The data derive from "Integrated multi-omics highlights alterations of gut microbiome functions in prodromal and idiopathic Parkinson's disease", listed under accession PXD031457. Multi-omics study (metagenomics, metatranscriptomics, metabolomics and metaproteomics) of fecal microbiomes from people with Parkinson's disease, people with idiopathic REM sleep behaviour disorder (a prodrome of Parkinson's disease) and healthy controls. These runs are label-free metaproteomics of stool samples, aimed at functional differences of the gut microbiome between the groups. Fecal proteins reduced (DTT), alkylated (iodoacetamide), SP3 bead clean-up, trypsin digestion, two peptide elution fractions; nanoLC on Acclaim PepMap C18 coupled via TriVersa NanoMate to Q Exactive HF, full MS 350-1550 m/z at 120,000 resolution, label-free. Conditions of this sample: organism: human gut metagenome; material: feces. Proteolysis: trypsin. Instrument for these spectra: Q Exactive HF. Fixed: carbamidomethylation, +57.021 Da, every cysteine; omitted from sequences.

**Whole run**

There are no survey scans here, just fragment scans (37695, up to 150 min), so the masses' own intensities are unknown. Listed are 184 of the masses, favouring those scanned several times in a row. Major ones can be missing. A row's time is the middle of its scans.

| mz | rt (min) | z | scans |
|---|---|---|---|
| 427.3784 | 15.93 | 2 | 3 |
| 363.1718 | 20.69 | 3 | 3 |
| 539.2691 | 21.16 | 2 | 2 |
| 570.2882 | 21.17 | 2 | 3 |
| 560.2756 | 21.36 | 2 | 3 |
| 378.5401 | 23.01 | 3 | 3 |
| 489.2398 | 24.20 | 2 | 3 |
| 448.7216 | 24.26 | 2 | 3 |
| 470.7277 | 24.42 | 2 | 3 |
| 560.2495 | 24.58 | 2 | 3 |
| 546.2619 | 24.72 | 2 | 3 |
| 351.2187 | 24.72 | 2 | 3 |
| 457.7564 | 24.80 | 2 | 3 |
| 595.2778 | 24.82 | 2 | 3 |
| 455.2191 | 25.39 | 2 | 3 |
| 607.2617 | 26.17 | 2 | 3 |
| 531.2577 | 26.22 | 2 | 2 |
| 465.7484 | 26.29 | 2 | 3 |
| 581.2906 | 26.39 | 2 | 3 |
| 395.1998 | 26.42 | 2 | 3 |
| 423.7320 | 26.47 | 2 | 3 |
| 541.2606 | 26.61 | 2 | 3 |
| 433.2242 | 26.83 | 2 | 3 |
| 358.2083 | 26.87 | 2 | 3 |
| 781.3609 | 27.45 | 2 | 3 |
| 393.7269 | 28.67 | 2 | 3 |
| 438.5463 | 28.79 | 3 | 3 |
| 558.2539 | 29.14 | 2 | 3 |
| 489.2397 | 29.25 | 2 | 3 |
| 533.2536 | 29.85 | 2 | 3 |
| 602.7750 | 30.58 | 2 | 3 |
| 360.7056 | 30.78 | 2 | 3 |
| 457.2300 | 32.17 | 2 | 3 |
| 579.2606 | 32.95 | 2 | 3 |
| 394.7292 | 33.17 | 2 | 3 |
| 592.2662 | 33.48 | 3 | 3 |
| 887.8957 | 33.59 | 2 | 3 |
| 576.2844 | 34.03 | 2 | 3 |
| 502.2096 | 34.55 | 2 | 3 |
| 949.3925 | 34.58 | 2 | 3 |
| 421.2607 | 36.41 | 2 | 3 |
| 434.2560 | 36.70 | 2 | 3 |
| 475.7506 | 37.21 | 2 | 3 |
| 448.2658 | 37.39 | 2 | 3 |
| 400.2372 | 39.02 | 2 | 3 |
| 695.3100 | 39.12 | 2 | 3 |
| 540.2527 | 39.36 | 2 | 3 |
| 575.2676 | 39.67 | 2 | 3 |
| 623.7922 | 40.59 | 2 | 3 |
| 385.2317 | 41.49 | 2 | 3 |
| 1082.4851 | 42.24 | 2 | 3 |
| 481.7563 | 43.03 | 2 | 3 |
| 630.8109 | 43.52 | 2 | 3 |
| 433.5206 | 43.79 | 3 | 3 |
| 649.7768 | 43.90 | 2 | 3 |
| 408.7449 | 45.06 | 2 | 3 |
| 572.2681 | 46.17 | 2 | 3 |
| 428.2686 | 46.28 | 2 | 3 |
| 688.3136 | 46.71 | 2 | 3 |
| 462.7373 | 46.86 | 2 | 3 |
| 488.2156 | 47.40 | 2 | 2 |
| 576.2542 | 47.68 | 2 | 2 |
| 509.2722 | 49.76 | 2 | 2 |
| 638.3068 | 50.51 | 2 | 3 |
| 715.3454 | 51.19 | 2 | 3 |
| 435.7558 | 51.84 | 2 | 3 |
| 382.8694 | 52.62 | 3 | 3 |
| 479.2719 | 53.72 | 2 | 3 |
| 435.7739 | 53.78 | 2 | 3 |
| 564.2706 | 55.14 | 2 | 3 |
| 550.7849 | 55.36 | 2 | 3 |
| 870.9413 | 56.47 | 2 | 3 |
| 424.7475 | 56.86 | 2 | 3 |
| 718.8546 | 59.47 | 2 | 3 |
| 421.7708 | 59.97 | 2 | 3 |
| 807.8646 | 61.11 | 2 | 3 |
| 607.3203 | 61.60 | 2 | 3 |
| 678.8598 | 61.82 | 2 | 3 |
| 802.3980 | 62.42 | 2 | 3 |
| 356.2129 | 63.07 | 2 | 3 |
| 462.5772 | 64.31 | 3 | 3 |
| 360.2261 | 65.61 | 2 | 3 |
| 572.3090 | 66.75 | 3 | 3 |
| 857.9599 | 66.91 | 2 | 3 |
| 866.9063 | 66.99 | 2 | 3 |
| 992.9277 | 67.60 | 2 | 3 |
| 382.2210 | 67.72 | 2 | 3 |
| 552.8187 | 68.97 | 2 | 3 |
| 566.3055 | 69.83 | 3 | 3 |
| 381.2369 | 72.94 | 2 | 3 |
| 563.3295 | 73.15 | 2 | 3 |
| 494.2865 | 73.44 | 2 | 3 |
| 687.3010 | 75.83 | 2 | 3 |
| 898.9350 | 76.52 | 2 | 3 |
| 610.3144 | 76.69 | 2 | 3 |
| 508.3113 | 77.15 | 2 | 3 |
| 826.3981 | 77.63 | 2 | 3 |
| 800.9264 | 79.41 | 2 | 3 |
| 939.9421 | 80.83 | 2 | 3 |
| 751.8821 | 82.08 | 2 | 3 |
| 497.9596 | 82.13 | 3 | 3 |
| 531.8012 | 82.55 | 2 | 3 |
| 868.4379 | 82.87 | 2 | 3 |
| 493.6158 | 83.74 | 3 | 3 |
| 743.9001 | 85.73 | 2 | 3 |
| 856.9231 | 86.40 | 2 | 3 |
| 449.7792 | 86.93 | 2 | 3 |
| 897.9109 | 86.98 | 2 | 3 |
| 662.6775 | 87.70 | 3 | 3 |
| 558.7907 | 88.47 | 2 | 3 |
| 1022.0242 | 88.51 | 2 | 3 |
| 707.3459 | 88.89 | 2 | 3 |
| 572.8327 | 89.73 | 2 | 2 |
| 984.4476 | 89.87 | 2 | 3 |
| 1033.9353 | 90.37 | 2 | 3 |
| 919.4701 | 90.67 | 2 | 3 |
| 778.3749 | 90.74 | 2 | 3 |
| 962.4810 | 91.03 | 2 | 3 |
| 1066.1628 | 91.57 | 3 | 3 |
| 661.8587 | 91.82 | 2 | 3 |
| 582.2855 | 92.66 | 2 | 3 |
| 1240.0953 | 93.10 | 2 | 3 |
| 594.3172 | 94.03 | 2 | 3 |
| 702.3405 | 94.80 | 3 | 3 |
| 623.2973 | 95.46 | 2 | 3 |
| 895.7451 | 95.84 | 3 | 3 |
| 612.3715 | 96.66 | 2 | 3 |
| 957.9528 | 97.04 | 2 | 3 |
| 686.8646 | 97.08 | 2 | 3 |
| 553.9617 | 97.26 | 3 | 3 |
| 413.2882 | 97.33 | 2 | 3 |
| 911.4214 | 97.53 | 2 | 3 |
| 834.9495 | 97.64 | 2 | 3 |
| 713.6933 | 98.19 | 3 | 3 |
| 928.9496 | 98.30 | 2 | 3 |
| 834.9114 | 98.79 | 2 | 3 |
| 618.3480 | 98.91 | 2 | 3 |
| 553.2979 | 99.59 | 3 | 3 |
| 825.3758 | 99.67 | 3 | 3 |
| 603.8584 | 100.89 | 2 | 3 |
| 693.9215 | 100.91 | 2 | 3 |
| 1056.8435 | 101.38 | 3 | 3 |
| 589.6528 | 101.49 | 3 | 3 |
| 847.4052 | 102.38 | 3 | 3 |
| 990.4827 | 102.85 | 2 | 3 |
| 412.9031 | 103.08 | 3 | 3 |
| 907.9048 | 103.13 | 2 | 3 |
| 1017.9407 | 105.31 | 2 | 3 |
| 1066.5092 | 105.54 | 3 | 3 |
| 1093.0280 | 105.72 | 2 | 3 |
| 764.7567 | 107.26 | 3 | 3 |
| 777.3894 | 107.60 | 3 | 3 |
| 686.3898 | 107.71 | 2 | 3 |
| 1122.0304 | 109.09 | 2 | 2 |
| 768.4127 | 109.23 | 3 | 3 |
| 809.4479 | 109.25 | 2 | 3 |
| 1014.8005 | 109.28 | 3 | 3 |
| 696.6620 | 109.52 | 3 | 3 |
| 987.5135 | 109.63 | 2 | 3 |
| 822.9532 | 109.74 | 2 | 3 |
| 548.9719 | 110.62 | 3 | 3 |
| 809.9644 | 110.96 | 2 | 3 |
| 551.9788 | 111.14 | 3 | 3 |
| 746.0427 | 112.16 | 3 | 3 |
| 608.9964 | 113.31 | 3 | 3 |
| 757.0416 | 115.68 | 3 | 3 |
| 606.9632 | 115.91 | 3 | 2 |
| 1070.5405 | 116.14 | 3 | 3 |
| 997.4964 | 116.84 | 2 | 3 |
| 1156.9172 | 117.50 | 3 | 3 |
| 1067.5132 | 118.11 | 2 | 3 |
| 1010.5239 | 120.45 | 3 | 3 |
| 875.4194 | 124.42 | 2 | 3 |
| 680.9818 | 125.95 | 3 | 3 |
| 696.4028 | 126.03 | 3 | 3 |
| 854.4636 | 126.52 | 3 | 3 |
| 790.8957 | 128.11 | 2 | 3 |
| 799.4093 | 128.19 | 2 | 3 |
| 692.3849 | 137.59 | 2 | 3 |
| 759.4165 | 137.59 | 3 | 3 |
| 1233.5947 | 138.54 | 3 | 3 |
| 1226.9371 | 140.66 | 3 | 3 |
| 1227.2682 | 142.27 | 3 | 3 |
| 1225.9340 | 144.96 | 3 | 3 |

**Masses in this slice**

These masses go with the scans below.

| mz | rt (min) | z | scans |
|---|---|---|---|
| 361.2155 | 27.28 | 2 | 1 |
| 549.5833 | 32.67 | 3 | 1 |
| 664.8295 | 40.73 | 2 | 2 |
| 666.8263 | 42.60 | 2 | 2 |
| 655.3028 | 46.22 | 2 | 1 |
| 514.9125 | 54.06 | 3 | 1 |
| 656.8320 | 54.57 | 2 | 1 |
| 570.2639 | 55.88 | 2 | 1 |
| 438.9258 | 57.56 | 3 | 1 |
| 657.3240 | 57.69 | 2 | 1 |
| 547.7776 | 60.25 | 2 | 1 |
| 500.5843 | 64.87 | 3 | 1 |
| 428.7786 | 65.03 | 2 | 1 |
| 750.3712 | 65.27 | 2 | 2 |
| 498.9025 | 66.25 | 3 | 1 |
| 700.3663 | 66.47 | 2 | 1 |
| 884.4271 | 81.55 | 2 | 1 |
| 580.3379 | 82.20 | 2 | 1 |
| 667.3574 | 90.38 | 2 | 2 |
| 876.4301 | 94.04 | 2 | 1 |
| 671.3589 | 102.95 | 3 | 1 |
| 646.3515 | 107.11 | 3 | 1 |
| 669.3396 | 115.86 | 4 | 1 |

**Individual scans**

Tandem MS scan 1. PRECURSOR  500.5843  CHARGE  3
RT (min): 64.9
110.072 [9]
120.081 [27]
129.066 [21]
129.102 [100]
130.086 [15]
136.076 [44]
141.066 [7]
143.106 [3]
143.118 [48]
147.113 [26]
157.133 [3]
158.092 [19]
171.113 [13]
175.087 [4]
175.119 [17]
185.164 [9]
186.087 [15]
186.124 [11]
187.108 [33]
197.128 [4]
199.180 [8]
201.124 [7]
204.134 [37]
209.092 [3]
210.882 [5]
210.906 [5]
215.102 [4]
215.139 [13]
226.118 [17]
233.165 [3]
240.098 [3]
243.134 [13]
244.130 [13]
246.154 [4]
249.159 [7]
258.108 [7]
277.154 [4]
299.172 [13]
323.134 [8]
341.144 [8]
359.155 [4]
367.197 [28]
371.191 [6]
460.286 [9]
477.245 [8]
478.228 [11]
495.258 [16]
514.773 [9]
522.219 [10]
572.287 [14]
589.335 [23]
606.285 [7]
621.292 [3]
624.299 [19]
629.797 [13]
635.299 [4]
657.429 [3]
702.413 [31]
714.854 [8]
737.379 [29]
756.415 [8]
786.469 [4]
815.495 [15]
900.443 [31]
Candidate: AGIDDKYLEQYGK
Match probability: 99%
Other candidates: none
Assignments: y1-H2O (129.102), immonium Y (136.076), y2 (204.134), y2-NH3 (187.108), y7 (900.443), y6 (737.379), y3 (367.197), y1 (147.113), b2 (129.066), y5 (624.299), y4 (495.258), y1-NH3 (130.086), y9++ (572.287), y10++ (629.797), y4-NH3 (478.228), y2-H2O (186.124), int. DDKY (522.219), y8++ (514.773), y12++ (714.854), y4-H2O (477.245), y5-H2O (606.285), int. LEQ (371.191), int. DDK (359.155), y10-NH3++ (621.292)

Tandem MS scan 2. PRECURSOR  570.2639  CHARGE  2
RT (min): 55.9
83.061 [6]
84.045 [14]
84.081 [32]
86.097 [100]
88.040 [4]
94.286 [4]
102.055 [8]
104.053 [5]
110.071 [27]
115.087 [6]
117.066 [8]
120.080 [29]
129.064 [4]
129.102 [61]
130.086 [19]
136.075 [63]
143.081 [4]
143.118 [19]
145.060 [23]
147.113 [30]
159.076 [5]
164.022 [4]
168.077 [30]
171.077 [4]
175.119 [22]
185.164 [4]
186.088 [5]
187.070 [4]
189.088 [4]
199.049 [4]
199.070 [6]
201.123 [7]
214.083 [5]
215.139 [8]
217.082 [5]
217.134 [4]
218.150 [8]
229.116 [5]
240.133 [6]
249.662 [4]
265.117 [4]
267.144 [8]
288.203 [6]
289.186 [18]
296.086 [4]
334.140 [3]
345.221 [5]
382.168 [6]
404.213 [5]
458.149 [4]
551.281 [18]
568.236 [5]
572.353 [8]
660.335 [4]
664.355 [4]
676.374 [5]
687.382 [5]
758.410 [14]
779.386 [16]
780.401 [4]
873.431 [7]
Candidate: SGSEDIFDAAK
Match probability: 99%
Other candidates: none
Assignments: immonium L/I (86.097), y1-H2O (129.102), immonium K-NH3 (84.081), y1 (147.113), immonium F (120.080), b2 (145.060), y1-NH3 (130.086), y5 (551.281), y3 (289.186), y7 (779.386), immonium E-H2O (84.045), y2 (218.150), immonium E (102.055), a2 (117.066), y2-NH3 (201.123), b3-H2O (214.083), y4 (404.213), b5-H2O (458.149), immonium D (88.040), int. FDA (334.140)

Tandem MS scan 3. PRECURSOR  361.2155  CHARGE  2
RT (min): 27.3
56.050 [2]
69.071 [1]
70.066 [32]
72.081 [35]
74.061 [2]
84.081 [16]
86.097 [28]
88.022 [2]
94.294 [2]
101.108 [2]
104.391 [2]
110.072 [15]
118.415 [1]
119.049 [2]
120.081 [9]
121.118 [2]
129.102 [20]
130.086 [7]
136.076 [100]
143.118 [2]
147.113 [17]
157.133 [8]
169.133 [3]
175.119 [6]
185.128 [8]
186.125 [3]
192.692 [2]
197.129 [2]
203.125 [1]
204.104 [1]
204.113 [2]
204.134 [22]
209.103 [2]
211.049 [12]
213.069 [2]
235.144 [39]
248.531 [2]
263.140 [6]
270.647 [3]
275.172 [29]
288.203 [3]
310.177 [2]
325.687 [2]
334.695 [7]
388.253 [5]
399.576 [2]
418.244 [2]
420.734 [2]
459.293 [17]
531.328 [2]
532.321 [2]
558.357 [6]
Candidate: YVAIAGK
Match probability: 99%
Other candidates: none
Assignments: immonium Y (136.076), a2 (235.144), immonium V (72.081), y3 (275.172), immonium L/I (86.097), y2 (204.134), y1-H2O (129.102), y5 (459.293), y1 (147.113), immonium K-NH3 (84.081), int. AI (185.128), int. AI-CO (157.133), y1-NH3 (130.086), y6 (558.357), b2 (263.140), y4 (388.253), y2-H2O (186.125), immonium K (101.108)

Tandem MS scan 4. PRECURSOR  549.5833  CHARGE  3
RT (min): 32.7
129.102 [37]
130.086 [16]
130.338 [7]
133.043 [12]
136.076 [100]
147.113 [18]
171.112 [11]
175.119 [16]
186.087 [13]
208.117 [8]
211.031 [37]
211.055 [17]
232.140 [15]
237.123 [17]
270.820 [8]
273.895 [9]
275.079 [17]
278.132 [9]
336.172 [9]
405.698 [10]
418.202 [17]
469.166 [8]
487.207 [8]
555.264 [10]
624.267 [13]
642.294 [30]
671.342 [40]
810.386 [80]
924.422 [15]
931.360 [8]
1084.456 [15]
Candidate: LGQTYCNPASHGEGR
Match probability: 99%
Other candidates: none
Assignments: immonium Y (136.076), y8 (810.386), y6 (642.294), y4 (418.202), int. CN (275.079), y1 (175.119), y9 (924.422), y2 (232.140), y10 (1084.456), int. GQ (186.087), y11++ (624.267), immonium C(cam) (133.043), b2 (171.112), y8++ (405.698), y5 (555.264), y5++ (278.132)

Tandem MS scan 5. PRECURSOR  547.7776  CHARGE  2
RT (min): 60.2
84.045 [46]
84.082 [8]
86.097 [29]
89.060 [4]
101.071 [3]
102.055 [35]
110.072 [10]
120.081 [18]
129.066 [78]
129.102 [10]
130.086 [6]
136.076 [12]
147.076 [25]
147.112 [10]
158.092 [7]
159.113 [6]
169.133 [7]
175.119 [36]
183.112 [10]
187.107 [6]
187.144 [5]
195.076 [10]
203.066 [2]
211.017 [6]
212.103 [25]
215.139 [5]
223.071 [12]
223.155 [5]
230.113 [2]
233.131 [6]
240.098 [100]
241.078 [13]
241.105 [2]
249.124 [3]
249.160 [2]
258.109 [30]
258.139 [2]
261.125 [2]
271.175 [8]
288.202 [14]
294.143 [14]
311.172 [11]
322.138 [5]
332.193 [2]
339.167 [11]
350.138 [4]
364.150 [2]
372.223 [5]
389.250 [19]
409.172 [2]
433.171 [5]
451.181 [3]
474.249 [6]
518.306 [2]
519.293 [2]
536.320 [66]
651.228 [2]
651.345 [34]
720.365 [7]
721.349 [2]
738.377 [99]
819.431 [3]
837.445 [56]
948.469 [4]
Candidate: EQVSDFTLR
Match probability: 99%
Other candidates: none
Assignments: b2-H2O (240.098), y6 (738.377), y4 (536.320), y7 (837.445), immonium E-H2O (84.045), y1 (175.119), a1 (102.055), y5 (651.345), b2 (258.109), immonium L/I (86.097), y3 (389.250), immonium F (120.081), y2 (288.202), b2-NH3 (241.078), b3-H2O (339.167), y2-NH3 (271.175), y6-H2O (720.365), y1-NH3 (158.092), int. VS-CO (159.113), y8-H2O++ (474.249), int. VS (187.107), y3-NH3 (372.223), int. TL (215.139), int. TL-CO (187.144), y8-NH3 (948.469), int. SDFT (451.181), y7-H2O (819.431), immonium Q (101.071), int. FT (249.124), y6-NH3 (721.349), y4-NH3 (519.293), y4-H2O (518.306), int. SD (203.066), int. DFT (364.150), a2 (230.113)

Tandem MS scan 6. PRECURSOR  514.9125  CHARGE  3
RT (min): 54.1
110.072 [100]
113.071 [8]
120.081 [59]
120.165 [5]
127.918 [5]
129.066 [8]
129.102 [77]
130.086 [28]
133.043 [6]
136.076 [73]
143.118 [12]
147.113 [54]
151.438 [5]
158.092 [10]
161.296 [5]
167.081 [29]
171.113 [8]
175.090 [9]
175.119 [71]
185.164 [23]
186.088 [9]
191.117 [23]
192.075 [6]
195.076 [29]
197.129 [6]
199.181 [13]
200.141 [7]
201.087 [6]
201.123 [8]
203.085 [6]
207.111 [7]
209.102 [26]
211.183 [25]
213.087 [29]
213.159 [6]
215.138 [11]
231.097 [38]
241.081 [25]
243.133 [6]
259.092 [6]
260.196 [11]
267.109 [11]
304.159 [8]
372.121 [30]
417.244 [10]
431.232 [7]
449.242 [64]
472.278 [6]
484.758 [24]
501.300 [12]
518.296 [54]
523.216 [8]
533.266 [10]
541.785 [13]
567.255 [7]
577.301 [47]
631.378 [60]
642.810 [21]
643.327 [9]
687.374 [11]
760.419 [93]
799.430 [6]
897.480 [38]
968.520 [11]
Candidate: EEMANAHEITLER
Match probability: 99%
Other candidates: none
Assignments: immonium H (110.072), y6 (760.419), y1 (175.119), y7++ (449.242), y5 (631.378), y4 (518.296), y10++ (577.301), a2 (231.097), y7 (897.480), b3-H2O (372.121), int. AH (209.102), b2-H2O (241.081), y8++ (484.758), y9++ (541.785), int. HE (267.109), y8 (968.520), int. IT (215.138), y1-NH3 (158.092), y3 (417.244), y9-NH3++ (533.266), int. MA-CO (175.090), int. AN (186.088), y2 (304.159), int. IT-H2O (197.129), b2 (259.092), int. EI (243.133), int. MA (203.085)

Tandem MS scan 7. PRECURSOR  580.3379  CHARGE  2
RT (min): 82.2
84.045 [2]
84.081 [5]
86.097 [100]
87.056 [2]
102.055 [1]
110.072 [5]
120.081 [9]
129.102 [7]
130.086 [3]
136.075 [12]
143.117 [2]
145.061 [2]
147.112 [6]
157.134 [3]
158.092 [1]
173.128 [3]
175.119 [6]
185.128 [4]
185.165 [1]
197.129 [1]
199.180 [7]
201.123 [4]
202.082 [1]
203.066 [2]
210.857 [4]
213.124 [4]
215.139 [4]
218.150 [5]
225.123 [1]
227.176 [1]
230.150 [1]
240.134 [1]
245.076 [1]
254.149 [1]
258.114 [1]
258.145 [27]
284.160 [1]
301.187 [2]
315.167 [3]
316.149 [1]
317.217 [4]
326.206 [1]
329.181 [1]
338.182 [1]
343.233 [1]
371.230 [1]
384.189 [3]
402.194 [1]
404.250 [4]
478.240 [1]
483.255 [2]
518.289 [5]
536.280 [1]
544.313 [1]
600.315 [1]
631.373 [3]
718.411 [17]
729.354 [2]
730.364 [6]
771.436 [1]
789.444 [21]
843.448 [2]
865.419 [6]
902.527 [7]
Candidate: TVQISLNSIGK
Match probability: 95%
Other candidates: none
Assignments: immonium L/I (86.097), int. SIG (258.145), y7 (718.411), y1-H2O (129.102), y1 (147.112), immonium K-NH3 (84.081), y5 (518.289), y4 (404.250), y3 (317.217), b2 (201.123), a2 (173.128), y6 (631.373), int. SLN (315.167), y1-NH3 (130.086), immonium N (87.056), a3 (301.187), immonium Q-NH3 (84.045), b8 (843.448), int. SLNS (402.194), int. SIG-H2O (240.134), int. NS (202.082), b3 (329.181)

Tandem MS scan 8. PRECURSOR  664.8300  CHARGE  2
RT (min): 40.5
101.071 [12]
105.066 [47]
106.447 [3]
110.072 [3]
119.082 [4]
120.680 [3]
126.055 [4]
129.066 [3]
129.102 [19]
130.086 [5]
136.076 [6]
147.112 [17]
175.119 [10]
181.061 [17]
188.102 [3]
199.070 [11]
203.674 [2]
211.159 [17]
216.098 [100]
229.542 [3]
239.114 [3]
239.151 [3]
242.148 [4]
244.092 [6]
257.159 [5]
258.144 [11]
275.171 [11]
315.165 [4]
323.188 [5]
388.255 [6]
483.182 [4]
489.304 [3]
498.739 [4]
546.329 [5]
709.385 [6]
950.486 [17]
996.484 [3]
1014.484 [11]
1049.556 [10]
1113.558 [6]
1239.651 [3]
Candidate: SQVGTM[Oxidation]YGTLQK
Match probability: 99%
Other candidates: none
Assignments: b2 (216.098), y1-H2O (129.102), y1 (147.112), y9-CH4SO (950.486), immonium Q (101.071), y2-NH3 (258.144), y9 (1014.484), y2 (275.171), b2-NH3 (199.070), y10-CH4SO (1049.556), y6 (709.385), y10 (1113.558), y3 (388.255), immonium Y (136.076), y5 (546.329), y1-NH3 (130.086), y2-H2O (257.159), b3 (315.165), y9-H2O++ (498.739), int. LQ (242.148), y4 (489.304), a2 (188.102), y9-H2O (996.484)

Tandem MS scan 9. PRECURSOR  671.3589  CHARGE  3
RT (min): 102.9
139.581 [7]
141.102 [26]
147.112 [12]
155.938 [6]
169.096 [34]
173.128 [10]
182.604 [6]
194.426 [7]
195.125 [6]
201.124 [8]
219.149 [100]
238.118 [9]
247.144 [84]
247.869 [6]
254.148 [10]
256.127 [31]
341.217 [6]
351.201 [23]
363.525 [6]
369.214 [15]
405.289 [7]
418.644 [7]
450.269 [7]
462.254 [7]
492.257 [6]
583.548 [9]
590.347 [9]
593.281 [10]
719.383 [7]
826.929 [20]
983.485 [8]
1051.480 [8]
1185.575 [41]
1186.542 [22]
Candidate: VFIPASLVSDTYEKDLSK
Match probability: 90%
Other candidates: none
Assignments: a2 (219.149), b2 (247.144), y10 (1185.575), int. PA (169.096), int. PAS (256.127), int. PA-CO (141.102), y6-H2O++ (351.201), y15++ (826.929), int. IPAS (369.214), y1 (147.112), int. SL-CO (173.128), y10++ (593.281), y5 (590.347), int. PAS-H2O (238.118), y8 (983.485), int. SL (201.124), y6 (719.383), y4 (462.254), y8++ (492.257)

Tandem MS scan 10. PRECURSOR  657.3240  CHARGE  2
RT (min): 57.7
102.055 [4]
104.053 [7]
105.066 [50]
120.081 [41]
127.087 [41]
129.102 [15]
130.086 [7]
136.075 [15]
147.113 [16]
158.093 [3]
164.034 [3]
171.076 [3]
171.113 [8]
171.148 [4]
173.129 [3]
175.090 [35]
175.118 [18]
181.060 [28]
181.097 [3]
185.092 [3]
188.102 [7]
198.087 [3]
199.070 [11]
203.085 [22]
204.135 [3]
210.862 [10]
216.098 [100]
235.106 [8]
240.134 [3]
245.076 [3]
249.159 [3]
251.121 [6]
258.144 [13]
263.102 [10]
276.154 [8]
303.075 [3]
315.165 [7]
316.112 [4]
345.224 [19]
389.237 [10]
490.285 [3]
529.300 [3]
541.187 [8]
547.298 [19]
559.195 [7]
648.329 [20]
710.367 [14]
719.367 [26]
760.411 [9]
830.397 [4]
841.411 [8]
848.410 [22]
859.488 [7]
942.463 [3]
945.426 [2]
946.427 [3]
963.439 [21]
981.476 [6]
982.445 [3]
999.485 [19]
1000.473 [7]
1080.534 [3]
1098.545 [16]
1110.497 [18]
Relative to scan 8, this peptide measures about 15.01 Da lighter. Recurring here: that scan's b2, b3 and y1. Shifted by that mass: scan 8's y9 to 999.485, y10 to 1098.545.
Candidate: SQVGTMYGTLQ[Deamidated]K
Match probability: 99%
Other candidates: none
Assignments: b2 (216.098), y9 (999.485), y5 (547.298), y1 (147.113), y10 (1098.545), y1-H2O (129.102), immonium Y (136.075), y6 (710.367), y2-H2O (258.144), b2-NH3 (199.070), y3 (389.237), y7 (841.411), y2 (276.154), y1-NH3 (130.086), b3 (315.165), immonium M (104.053), a2 (188.102), y9-H2O (981.476), b2-H2O (198.087), y5-H2O (529.300), y8 (942.463), y4 (490.285), y9-NH3 (982.445), y10-H2O (1080.534)

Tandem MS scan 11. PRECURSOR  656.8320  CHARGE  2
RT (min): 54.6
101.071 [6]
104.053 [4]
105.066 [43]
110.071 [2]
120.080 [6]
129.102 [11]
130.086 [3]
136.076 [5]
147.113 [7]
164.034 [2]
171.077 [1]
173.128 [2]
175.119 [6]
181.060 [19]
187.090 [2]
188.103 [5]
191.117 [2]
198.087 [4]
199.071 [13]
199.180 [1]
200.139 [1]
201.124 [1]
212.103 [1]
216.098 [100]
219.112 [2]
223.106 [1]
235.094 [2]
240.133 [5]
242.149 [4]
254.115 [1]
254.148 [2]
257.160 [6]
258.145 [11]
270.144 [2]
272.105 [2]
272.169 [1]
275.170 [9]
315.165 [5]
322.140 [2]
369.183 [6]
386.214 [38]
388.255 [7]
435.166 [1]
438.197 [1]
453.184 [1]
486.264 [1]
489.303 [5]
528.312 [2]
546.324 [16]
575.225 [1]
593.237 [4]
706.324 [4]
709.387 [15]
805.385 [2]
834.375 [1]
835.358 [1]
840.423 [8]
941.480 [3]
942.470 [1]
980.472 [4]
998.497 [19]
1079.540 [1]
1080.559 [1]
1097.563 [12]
Relative to scan 10, this peptide measures about 0.98 Da lighter. Shared peaks include scan 10's b2, b3 and y1. Moved by the same mass: scan 10's y2 to 275.170, y3 to 388.255, y4 to 489.303, y5 to 546.324, y6 to 709.387.
Candidate: SQVGTMYGTLQK
Match probability: 99%
Other candidates: none
Assignments: b2 (216.098), y9 (998.497), y5 (546.324), y6 (709.387), b2-NH3 (199.071), y10 (1097.563), y1-H2O (129.102), y2-NH3 (258.145), y2 (275.170), y7 (840.423), y1 (147.113), y3 (388.255), y2-H2O (257.160), immonium Q (101.071), b3 (315.165), immonium Y (136.076), a2 (188.103), y4 (489.303), immonium M (104.053), b2-H2O (198.087), int. LQ (242.149), y1-NH3 (130.086), y8 (941.480), y5-H2O (528.312), int. YGT (322.140)

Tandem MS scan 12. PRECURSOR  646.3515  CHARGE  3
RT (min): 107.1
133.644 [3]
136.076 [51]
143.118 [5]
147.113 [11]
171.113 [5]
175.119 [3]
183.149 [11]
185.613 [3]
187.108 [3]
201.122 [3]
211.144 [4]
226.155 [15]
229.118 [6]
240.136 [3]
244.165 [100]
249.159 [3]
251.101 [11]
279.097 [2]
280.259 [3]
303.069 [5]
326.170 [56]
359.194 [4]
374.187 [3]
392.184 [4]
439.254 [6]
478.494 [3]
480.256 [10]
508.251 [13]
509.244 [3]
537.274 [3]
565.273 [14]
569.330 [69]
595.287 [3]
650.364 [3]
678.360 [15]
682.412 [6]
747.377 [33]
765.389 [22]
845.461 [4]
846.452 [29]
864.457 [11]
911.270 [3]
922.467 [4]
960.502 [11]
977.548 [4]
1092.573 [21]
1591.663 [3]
Candidate: VAAEHGISVIDYLPLDPK
Match probability: 99%
Other candidates: none
Assignments: y2 (244.165), y5 (569.330), int. PLD (326.170), immonium Y (136.076), b8-H2O (747.377), b9-H2O (846.452), b8 (765.389), b11 (1092.573), b7 (678.360), y2-H2O (226.155), b6 (565.273), b5 (508.251), y8 (960.502), int. DY-CO (251.101), int. LP-CO (183.149), b9 (864.457), y1 (147.113), a5 (480.256), int. LPLD (439.254), y6 (682.412), int. ID (229.118), b2 (171.113), a2 (143.118), b10 (977.548), int. IDY (392.184), y3 (359.194), int. LP (211.144), a7 (650.364), a6 (537.274), int. SV (187.108), int. IS (201.122), b8-H2O++ (374.187), int. DY (279.097)

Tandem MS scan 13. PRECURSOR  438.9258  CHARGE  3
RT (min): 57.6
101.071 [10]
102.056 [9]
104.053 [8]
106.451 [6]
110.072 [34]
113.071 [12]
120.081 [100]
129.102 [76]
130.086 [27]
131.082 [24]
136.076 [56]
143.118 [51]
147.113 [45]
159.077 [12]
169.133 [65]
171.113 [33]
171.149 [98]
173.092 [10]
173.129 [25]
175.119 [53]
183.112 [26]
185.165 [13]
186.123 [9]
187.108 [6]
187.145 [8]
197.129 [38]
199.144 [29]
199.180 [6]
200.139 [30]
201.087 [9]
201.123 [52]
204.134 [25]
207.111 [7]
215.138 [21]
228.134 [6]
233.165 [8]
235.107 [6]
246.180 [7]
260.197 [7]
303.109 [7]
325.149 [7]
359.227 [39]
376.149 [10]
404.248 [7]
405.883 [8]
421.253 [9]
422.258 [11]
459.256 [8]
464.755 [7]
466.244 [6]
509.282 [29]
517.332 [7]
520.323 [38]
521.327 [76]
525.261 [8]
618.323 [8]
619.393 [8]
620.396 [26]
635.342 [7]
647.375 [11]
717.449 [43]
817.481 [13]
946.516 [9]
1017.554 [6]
Candidate: VVVAEGDKLSLGK
Match probability: 99%
Other candidates: none
Assignments: a2 (171.149), y1-H2O (129.102), y1 (147.113), b2 (199.144), y10++ (509.282), y1-NH3 (130.086), y2 (204.134), y8 (817.481), y2-H2O (186.123), immonium E (102.056), y9 (946.516), y5 (517.332), y9-H2O++ (464.755), y4 (404.248), y10 (1017.554), y2-NH3 (187.108)

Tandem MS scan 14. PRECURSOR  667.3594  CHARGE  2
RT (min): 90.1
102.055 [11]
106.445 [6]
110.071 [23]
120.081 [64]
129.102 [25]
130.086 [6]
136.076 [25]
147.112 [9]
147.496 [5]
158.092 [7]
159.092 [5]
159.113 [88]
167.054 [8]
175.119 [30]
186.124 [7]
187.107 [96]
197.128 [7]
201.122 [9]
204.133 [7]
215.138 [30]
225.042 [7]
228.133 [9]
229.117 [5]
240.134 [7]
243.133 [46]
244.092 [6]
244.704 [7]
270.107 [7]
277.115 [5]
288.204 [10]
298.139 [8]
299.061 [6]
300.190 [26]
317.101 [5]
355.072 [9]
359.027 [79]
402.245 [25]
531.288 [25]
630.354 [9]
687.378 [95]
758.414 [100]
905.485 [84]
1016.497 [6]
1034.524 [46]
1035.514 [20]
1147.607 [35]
Candidate: SVLEFAGVENIR
Match probability: 99%
Other candidates: none
Assignments: y7 (758.414), b2 (187.107), y6 (687.378), a2 (159.113), y8 (905.485), immonium F (120.081), y9 (1034.524), int. LE (243.133), y10 (1147.607), y1 (175.119), int. LE-CO (215.138), b3 (300.190), y4 (531.288), y3 (402.245), immonium E (102.055), y2 (288.204), int. VE-CO (201.122), int. NI (228.133), y5 (630.354), y1-NH3 (158.092), int. EN (244.092), int. VE (229.117)

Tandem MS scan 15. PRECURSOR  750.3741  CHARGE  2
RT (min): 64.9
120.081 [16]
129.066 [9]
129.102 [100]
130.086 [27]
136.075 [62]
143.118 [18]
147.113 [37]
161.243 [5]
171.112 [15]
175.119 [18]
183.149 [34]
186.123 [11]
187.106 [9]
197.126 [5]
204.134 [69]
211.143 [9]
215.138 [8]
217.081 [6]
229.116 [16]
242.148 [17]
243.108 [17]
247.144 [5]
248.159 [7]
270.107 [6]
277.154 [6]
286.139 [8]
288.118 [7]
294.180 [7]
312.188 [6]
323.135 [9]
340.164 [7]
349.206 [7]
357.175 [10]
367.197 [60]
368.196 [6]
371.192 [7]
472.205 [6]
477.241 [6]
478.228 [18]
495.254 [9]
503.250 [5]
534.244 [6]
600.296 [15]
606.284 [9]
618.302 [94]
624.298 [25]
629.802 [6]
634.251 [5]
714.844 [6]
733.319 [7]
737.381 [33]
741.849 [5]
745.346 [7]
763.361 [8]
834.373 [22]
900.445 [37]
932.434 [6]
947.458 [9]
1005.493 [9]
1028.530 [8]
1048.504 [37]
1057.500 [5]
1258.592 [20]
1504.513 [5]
The same neutral mass as scan 1, in a different charge state and at about the same time. The peaks in common include scan 1's y2, y3, y4, y5, y6, y7, y10++ and y12++.
Candidate: AGIDDKYLEQYGK
Match probability: 99%
Other candidates: none
Assignments: y1-H2O (129.102), y2 (204.134), immonium Y (136.075), y3 (367.197), y7 (900.445), y1 (147.113), y6 (737.381), y1-NH3 (130.086), y5 (624.298), y10 (1258.592), int. GI-CO (143.118), y4-NH3 (478.228), b3 (242.148), int. ID (229.116), int. GI (171.112), b6 (600.296), y2-H2O (186.123), b4 (357.175), y5-H2O (606.284), b9 (1005.493), b2 (129.066), y4 (495.254), y2-NH3 (187.106), b7 (763.361), y8 (1028.530), int. GID (286.139), b7-H2O (745.346), int. LEQ (371.192), b5 (472.205), y12++ (714.844), int. YL (277.154), y10++ (629.802), p-NH3++ (741.849), b9++ (503.250)

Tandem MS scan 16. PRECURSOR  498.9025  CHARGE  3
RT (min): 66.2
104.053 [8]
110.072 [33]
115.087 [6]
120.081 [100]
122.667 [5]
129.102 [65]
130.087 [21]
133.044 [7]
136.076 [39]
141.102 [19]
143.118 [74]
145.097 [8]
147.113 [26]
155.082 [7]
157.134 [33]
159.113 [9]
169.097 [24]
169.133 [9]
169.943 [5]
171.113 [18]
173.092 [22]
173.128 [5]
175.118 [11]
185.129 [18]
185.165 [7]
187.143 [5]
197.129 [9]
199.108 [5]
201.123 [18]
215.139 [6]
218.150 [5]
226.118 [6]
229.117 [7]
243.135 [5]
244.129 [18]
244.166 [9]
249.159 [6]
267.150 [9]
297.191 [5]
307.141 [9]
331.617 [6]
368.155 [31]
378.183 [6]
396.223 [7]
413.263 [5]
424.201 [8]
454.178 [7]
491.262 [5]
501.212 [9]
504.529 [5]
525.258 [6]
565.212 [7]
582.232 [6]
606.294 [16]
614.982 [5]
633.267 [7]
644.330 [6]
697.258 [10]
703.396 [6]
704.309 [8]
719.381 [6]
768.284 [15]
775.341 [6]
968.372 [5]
Candidate: GLTAAIEAADQM[Oxidation]CK
Match probability: 99%
Other candidates: none
Assignments: a2 (143.118), y1-H2O (129.102), y1 (147.113), y1-NH3 (130.087), int. TAA (244.129), b2 (171.113), y6 (768.284), y5 (697.258), y2 (307.141), a3 (244.166), immonium M (104.053), b5-H2O (396.223), immonium C(cam) (133.044), y3 (454.178), y4-NH3 (565.212), int. TAA-H2O (226.118), y4 (582.232), y8 (968.372)

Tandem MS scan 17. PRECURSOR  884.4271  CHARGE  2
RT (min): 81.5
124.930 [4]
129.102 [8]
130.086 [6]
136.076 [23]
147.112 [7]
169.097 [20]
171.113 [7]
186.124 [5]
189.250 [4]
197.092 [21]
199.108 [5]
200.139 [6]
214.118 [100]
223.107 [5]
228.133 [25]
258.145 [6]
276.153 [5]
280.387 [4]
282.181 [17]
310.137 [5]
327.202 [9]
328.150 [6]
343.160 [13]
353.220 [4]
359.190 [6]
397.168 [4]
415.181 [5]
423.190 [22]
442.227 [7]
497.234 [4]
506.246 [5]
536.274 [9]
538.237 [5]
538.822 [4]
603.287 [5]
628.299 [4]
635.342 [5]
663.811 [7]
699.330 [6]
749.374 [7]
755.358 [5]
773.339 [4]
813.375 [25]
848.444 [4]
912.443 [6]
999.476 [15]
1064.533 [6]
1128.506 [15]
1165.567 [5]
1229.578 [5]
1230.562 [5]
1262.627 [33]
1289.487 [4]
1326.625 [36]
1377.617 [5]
Candidate: VNLDPTESVNYLM[Oxidation]EK
Match probability: 99%
Other candidates: none
Assignments: b2 (214.118), y11 (1326.625), y11-CH4SO (1262.627), y6 (813.375), int. NL (228.133), immonium Y (136.076), y3 (423.190), b2-NH3 (197.092), y9 (1128.506), y8 (999.476), int. NLD (343.160), b3 (327.202), y4 (536.274), y1-H2O (129.102), b4 (442.227), int. PT-CO (171.113), y11++ (663.811), y6-CH4SO (749.374), y1 (147.112), y1-NH3 (130.086), int. PTE (328.150), y7 (912.443), y5 (699.330), int. NL-CO (200.139), y3-CH4SO (359.190), y2-H2O (258.145), int. PTE-H2O (310.137), int. PTES (415.181), int. PT (199.108), y10 (1229.578), y2 (276.153), y10-CH4SO (1165.567), a2 (186.124), y7-CH4SO (848.444)

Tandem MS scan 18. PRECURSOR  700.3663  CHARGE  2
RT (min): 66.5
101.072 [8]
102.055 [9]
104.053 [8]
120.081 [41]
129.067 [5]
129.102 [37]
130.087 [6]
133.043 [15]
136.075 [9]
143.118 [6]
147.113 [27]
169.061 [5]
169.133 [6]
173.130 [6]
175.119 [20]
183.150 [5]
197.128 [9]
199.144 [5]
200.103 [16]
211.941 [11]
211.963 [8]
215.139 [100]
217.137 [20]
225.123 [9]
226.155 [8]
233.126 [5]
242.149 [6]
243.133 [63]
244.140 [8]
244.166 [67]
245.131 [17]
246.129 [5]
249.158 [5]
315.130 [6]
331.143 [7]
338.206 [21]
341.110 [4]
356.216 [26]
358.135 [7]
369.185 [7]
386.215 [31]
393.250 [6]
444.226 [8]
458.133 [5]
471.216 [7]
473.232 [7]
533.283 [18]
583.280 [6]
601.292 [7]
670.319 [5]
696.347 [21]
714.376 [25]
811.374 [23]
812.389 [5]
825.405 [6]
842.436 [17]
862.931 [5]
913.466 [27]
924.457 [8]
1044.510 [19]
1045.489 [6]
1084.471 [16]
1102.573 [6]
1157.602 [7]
Candidate: EILMAQIQNDPK
Match probability: 99%
Other candidates: none
Assignments: a2 (215.139), y2 (244.166), b2 (243.133), y1-H2O (129.102), y1 (147.113), y8 (913.466), b3 (356.216), y6 (714.376), b3-H2O (338.206), int. LM-CO (217.137), y9 (1044.510), int. LM (245.131), y7 (842.436), int. AQ (200.103), b2-H2O (225.123), a1 (102.055), immonium Q (101.072), y2-H2O (226.155), immonium M (104.053), int. LMAQ (444.226), y4 (473.232), int. IQND (471.216), int. QND (358.135), y5 (601.292), int. MAQ (331.143), y10 (1157.602), y1-NH3 (130.087), int. QI (242.149), y7-NH3 (825.405), y5-H2O (583.280)

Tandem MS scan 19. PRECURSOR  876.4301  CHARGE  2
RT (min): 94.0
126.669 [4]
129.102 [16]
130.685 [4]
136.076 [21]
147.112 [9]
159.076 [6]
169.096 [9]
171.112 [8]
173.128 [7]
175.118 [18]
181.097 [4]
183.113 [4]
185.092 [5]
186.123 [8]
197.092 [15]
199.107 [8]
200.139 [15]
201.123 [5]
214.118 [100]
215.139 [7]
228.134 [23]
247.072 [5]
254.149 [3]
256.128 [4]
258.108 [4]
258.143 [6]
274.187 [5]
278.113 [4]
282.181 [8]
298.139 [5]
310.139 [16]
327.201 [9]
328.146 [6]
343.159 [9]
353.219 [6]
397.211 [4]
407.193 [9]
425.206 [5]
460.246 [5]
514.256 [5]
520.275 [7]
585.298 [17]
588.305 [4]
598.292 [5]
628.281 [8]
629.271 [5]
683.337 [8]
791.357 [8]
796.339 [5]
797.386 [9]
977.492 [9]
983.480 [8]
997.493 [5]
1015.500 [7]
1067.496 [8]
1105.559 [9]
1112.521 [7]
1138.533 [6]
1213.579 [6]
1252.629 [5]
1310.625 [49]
Relative to scan 17, this peptide measures about 15.99 Da lighter. Shared peaks include that scan's b2, b3 and y1. Shifted by that mass: scan 17's y3 to 407.193, y4 to 520.275, y5 to 683.337, y6 to 797.386, y8 to 983.480.
Candidate: VNLDPTESVNYLMEK
Match probability: 99%
Other candidates: none
Assignments: b2 (214.118), y11 (1310.625), int. NL (228.134), immonium Y (136.076), y1-H2O (129.102), int. PTE-H2O (310.139), b2-NH3 (197.092), int. NL-CO (200.139), y6 (797.386), int. NLD (343.159), b3 (327.201), y3 (407.193), y1 (147.112), y8 (983.480), int. PT-CO (171.112), y5 (683.337), int. PT (199.107), a2 (186.123), y9 (1112.521), y4 (520.275), y10 (1213.579), int. PTE (328.146), y2-H2O (258.143), b4-NH3 (425.206), y10-H2O++ (598.292), int. PT-H2O (181.097), int. NY (278.113)

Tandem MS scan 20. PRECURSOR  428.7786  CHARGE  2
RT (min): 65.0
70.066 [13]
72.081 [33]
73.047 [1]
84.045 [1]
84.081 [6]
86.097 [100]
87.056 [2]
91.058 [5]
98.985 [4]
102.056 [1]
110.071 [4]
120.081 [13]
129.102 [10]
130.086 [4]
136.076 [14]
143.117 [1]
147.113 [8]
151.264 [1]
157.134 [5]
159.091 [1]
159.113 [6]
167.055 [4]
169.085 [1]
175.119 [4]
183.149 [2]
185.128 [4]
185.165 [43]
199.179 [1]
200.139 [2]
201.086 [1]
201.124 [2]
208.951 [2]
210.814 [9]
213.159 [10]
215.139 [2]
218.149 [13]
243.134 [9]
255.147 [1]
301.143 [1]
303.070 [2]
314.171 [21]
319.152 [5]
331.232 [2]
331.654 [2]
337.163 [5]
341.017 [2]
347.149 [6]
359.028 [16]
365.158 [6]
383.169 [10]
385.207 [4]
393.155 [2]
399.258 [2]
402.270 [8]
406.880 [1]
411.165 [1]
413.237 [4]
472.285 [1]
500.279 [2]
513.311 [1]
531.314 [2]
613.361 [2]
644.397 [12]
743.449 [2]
Candidate: LVLEAIAK
Match probability: 95%
Other candidates: none
Assignments: immonium L/I (86.097), a2 (185.165), immonium V (72.081), int. LEA (314.171), y2 (218.149), y6 (644.397), y1-H2O (129.102), b2 (213.159), int. LE (243.134), y4 (402.270), y1 (147.113), immonium K-NH3 (84.081), int. AI-CO (157.134), int. EAIA (385.207), y1-NH3 (130.086), int. VLEA (413.237), int. AI (185.128), y3 (331.232), y5 (531.314), int. LE-CO (215.139), y2-H2O (200.139), y2-NH3 (201.124), immonium E (102.056), int. EA (201.086), immonium E-H2O (84.045)

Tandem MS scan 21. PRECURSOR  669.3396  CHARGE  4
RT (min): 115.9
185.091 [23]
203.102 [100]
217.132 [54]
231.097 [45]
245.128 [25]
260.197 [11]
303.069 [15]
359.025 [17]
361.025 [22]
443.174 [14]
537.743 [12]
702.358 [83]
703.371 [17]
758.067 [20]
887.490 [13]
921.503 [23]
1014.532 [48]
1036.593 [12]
Candidate: TEGDPFWDTIRDQILGKPSEEIK
Match probability: 90%
Other candidates: none
Assignments: a2 (203.102), y6 (702.358), int. PF-CO (217.132), y17++ (1014.532), b2 (231.097), int. PF (245.128), int. PS (185.091), y16++ (921.503), y19+++ (758.067), int. PSEE (443.174), y8 (887.490), y2 (260.197)

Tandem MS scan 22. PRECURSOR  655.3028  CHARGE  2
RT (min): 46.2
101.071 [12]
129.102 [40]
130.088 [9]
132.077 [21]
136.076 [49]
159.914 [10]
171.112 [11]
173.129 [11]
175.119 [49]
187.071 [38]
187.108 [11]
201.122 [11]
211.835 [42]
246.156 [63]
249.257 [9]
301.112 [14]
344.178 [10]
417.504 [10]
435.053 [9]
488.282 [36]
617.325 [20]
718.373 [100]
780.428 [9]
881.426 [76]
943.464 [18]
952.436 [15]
Candidate: ADNQYTELEAR
Match probability: 99%
Other candidates: none
Assignments: y6 (718.373), y2 (246.156), immonium Y (136.076), y1 (175.119), b2 (187.071), y4 (488.282), y5 (617.325), b3 (301.112), immonium Q (101.071), int. TEL (344.178)

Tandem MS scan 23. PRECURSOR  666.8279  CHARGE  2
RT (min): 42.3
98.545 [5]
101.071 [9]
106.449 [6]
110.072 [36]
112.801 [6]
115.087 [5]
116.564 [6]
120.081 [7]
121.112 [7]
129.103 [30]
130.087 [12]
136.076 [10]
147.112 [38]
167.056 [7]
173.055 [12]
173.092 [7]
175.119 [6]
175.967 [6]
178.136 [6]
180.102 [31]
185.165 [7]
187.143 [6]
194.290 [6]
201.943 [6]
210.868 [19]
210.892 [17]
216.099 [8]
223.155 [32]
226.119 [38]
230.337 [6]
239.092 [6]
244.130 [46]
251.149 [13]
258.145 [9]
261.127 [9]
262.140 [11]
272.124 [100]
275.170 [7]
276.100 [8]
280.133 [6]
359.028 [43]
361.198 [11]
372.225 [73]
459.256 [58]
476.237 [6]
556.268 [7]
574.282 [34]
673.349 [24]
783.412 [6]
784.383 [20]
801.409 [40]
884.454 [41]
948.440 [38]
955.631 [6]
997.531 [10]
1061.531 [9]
Candidate: DGVIM[Oxidation]QVDSPQK
Match probability: 99%
Other candidates: none
Assignments: b3 (272.124), y3 (372.225), y4 (459.256), a3 (244.130), y7 (801.409), y1 (147.112), int. PQ (226.119), y8 (948.440), y5 (574.282), y1-H2O (129.103), y6 (673.349), y7-NH3 (784.383), b2 (173.055), y1-NH3 (130.087), y9-CH4SO (997.531), y9 (1061.531), y2-NH3 (258.145), int. IM[Oxidation] (261.127), immonium Q (101.071), int. M[Oxidation]Q (276.100), y5-H2O (556.268), y2 (275.170)

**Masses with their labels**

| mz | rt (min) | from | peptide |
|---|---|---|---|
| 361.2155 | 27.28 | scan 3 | YVAIAGK |
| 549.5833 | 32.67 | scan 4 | LGQTYCNPASHGEGR |
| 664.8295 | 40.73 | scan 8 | SQVGTM[Oxidation]YGTLQK |
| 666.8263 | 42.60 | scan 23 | DGVIM[Oxidation]QVDSPQK |
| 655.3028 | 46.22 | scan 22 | ADNQYTELEAR |
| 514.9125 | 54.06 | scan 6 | EEMANAHEITLER |
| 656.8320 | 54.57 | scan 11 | SQVGTMYGTLQK |
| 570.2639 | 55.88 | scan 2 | SGSEDIFDAAK |
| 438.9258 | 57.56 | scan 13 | VVVAEGDKLSLGK |
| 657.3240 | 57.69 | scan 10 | SQVGTMYGTLQ[Deamidated]K |
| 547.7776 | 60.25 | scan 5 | EQVSDFTLR |
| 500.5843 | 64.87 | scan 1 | AGIDDKYLEQYGK |
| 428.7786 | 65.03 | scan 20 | LVLEAIAK |
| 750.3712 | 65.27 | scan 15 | AGIDDKYLEQYGK |
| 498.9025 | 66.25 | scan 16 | GLTAAIEAADQM[Oxidation]CK |
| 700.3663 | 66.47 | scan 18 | EILMAQIQNDPK |
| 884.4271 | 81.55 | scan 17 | VNLDPTESVNYLM[Oxidation]EK |
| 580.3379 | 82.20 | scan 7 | TVQISLNSIGK |
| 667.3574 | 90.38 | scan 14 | SVLEFAGVENIR |
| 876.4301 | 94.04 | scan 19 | VNLDPTESVNYLMEK |
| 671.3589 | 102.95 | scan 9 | VFIPASLVSDTYEKDLSK |
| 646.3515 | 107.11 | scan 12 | VAAEHGISVIDYLPLDPK |
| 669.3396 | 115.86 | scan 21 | TEGDPFWDTIRDQILGKPSEEIK |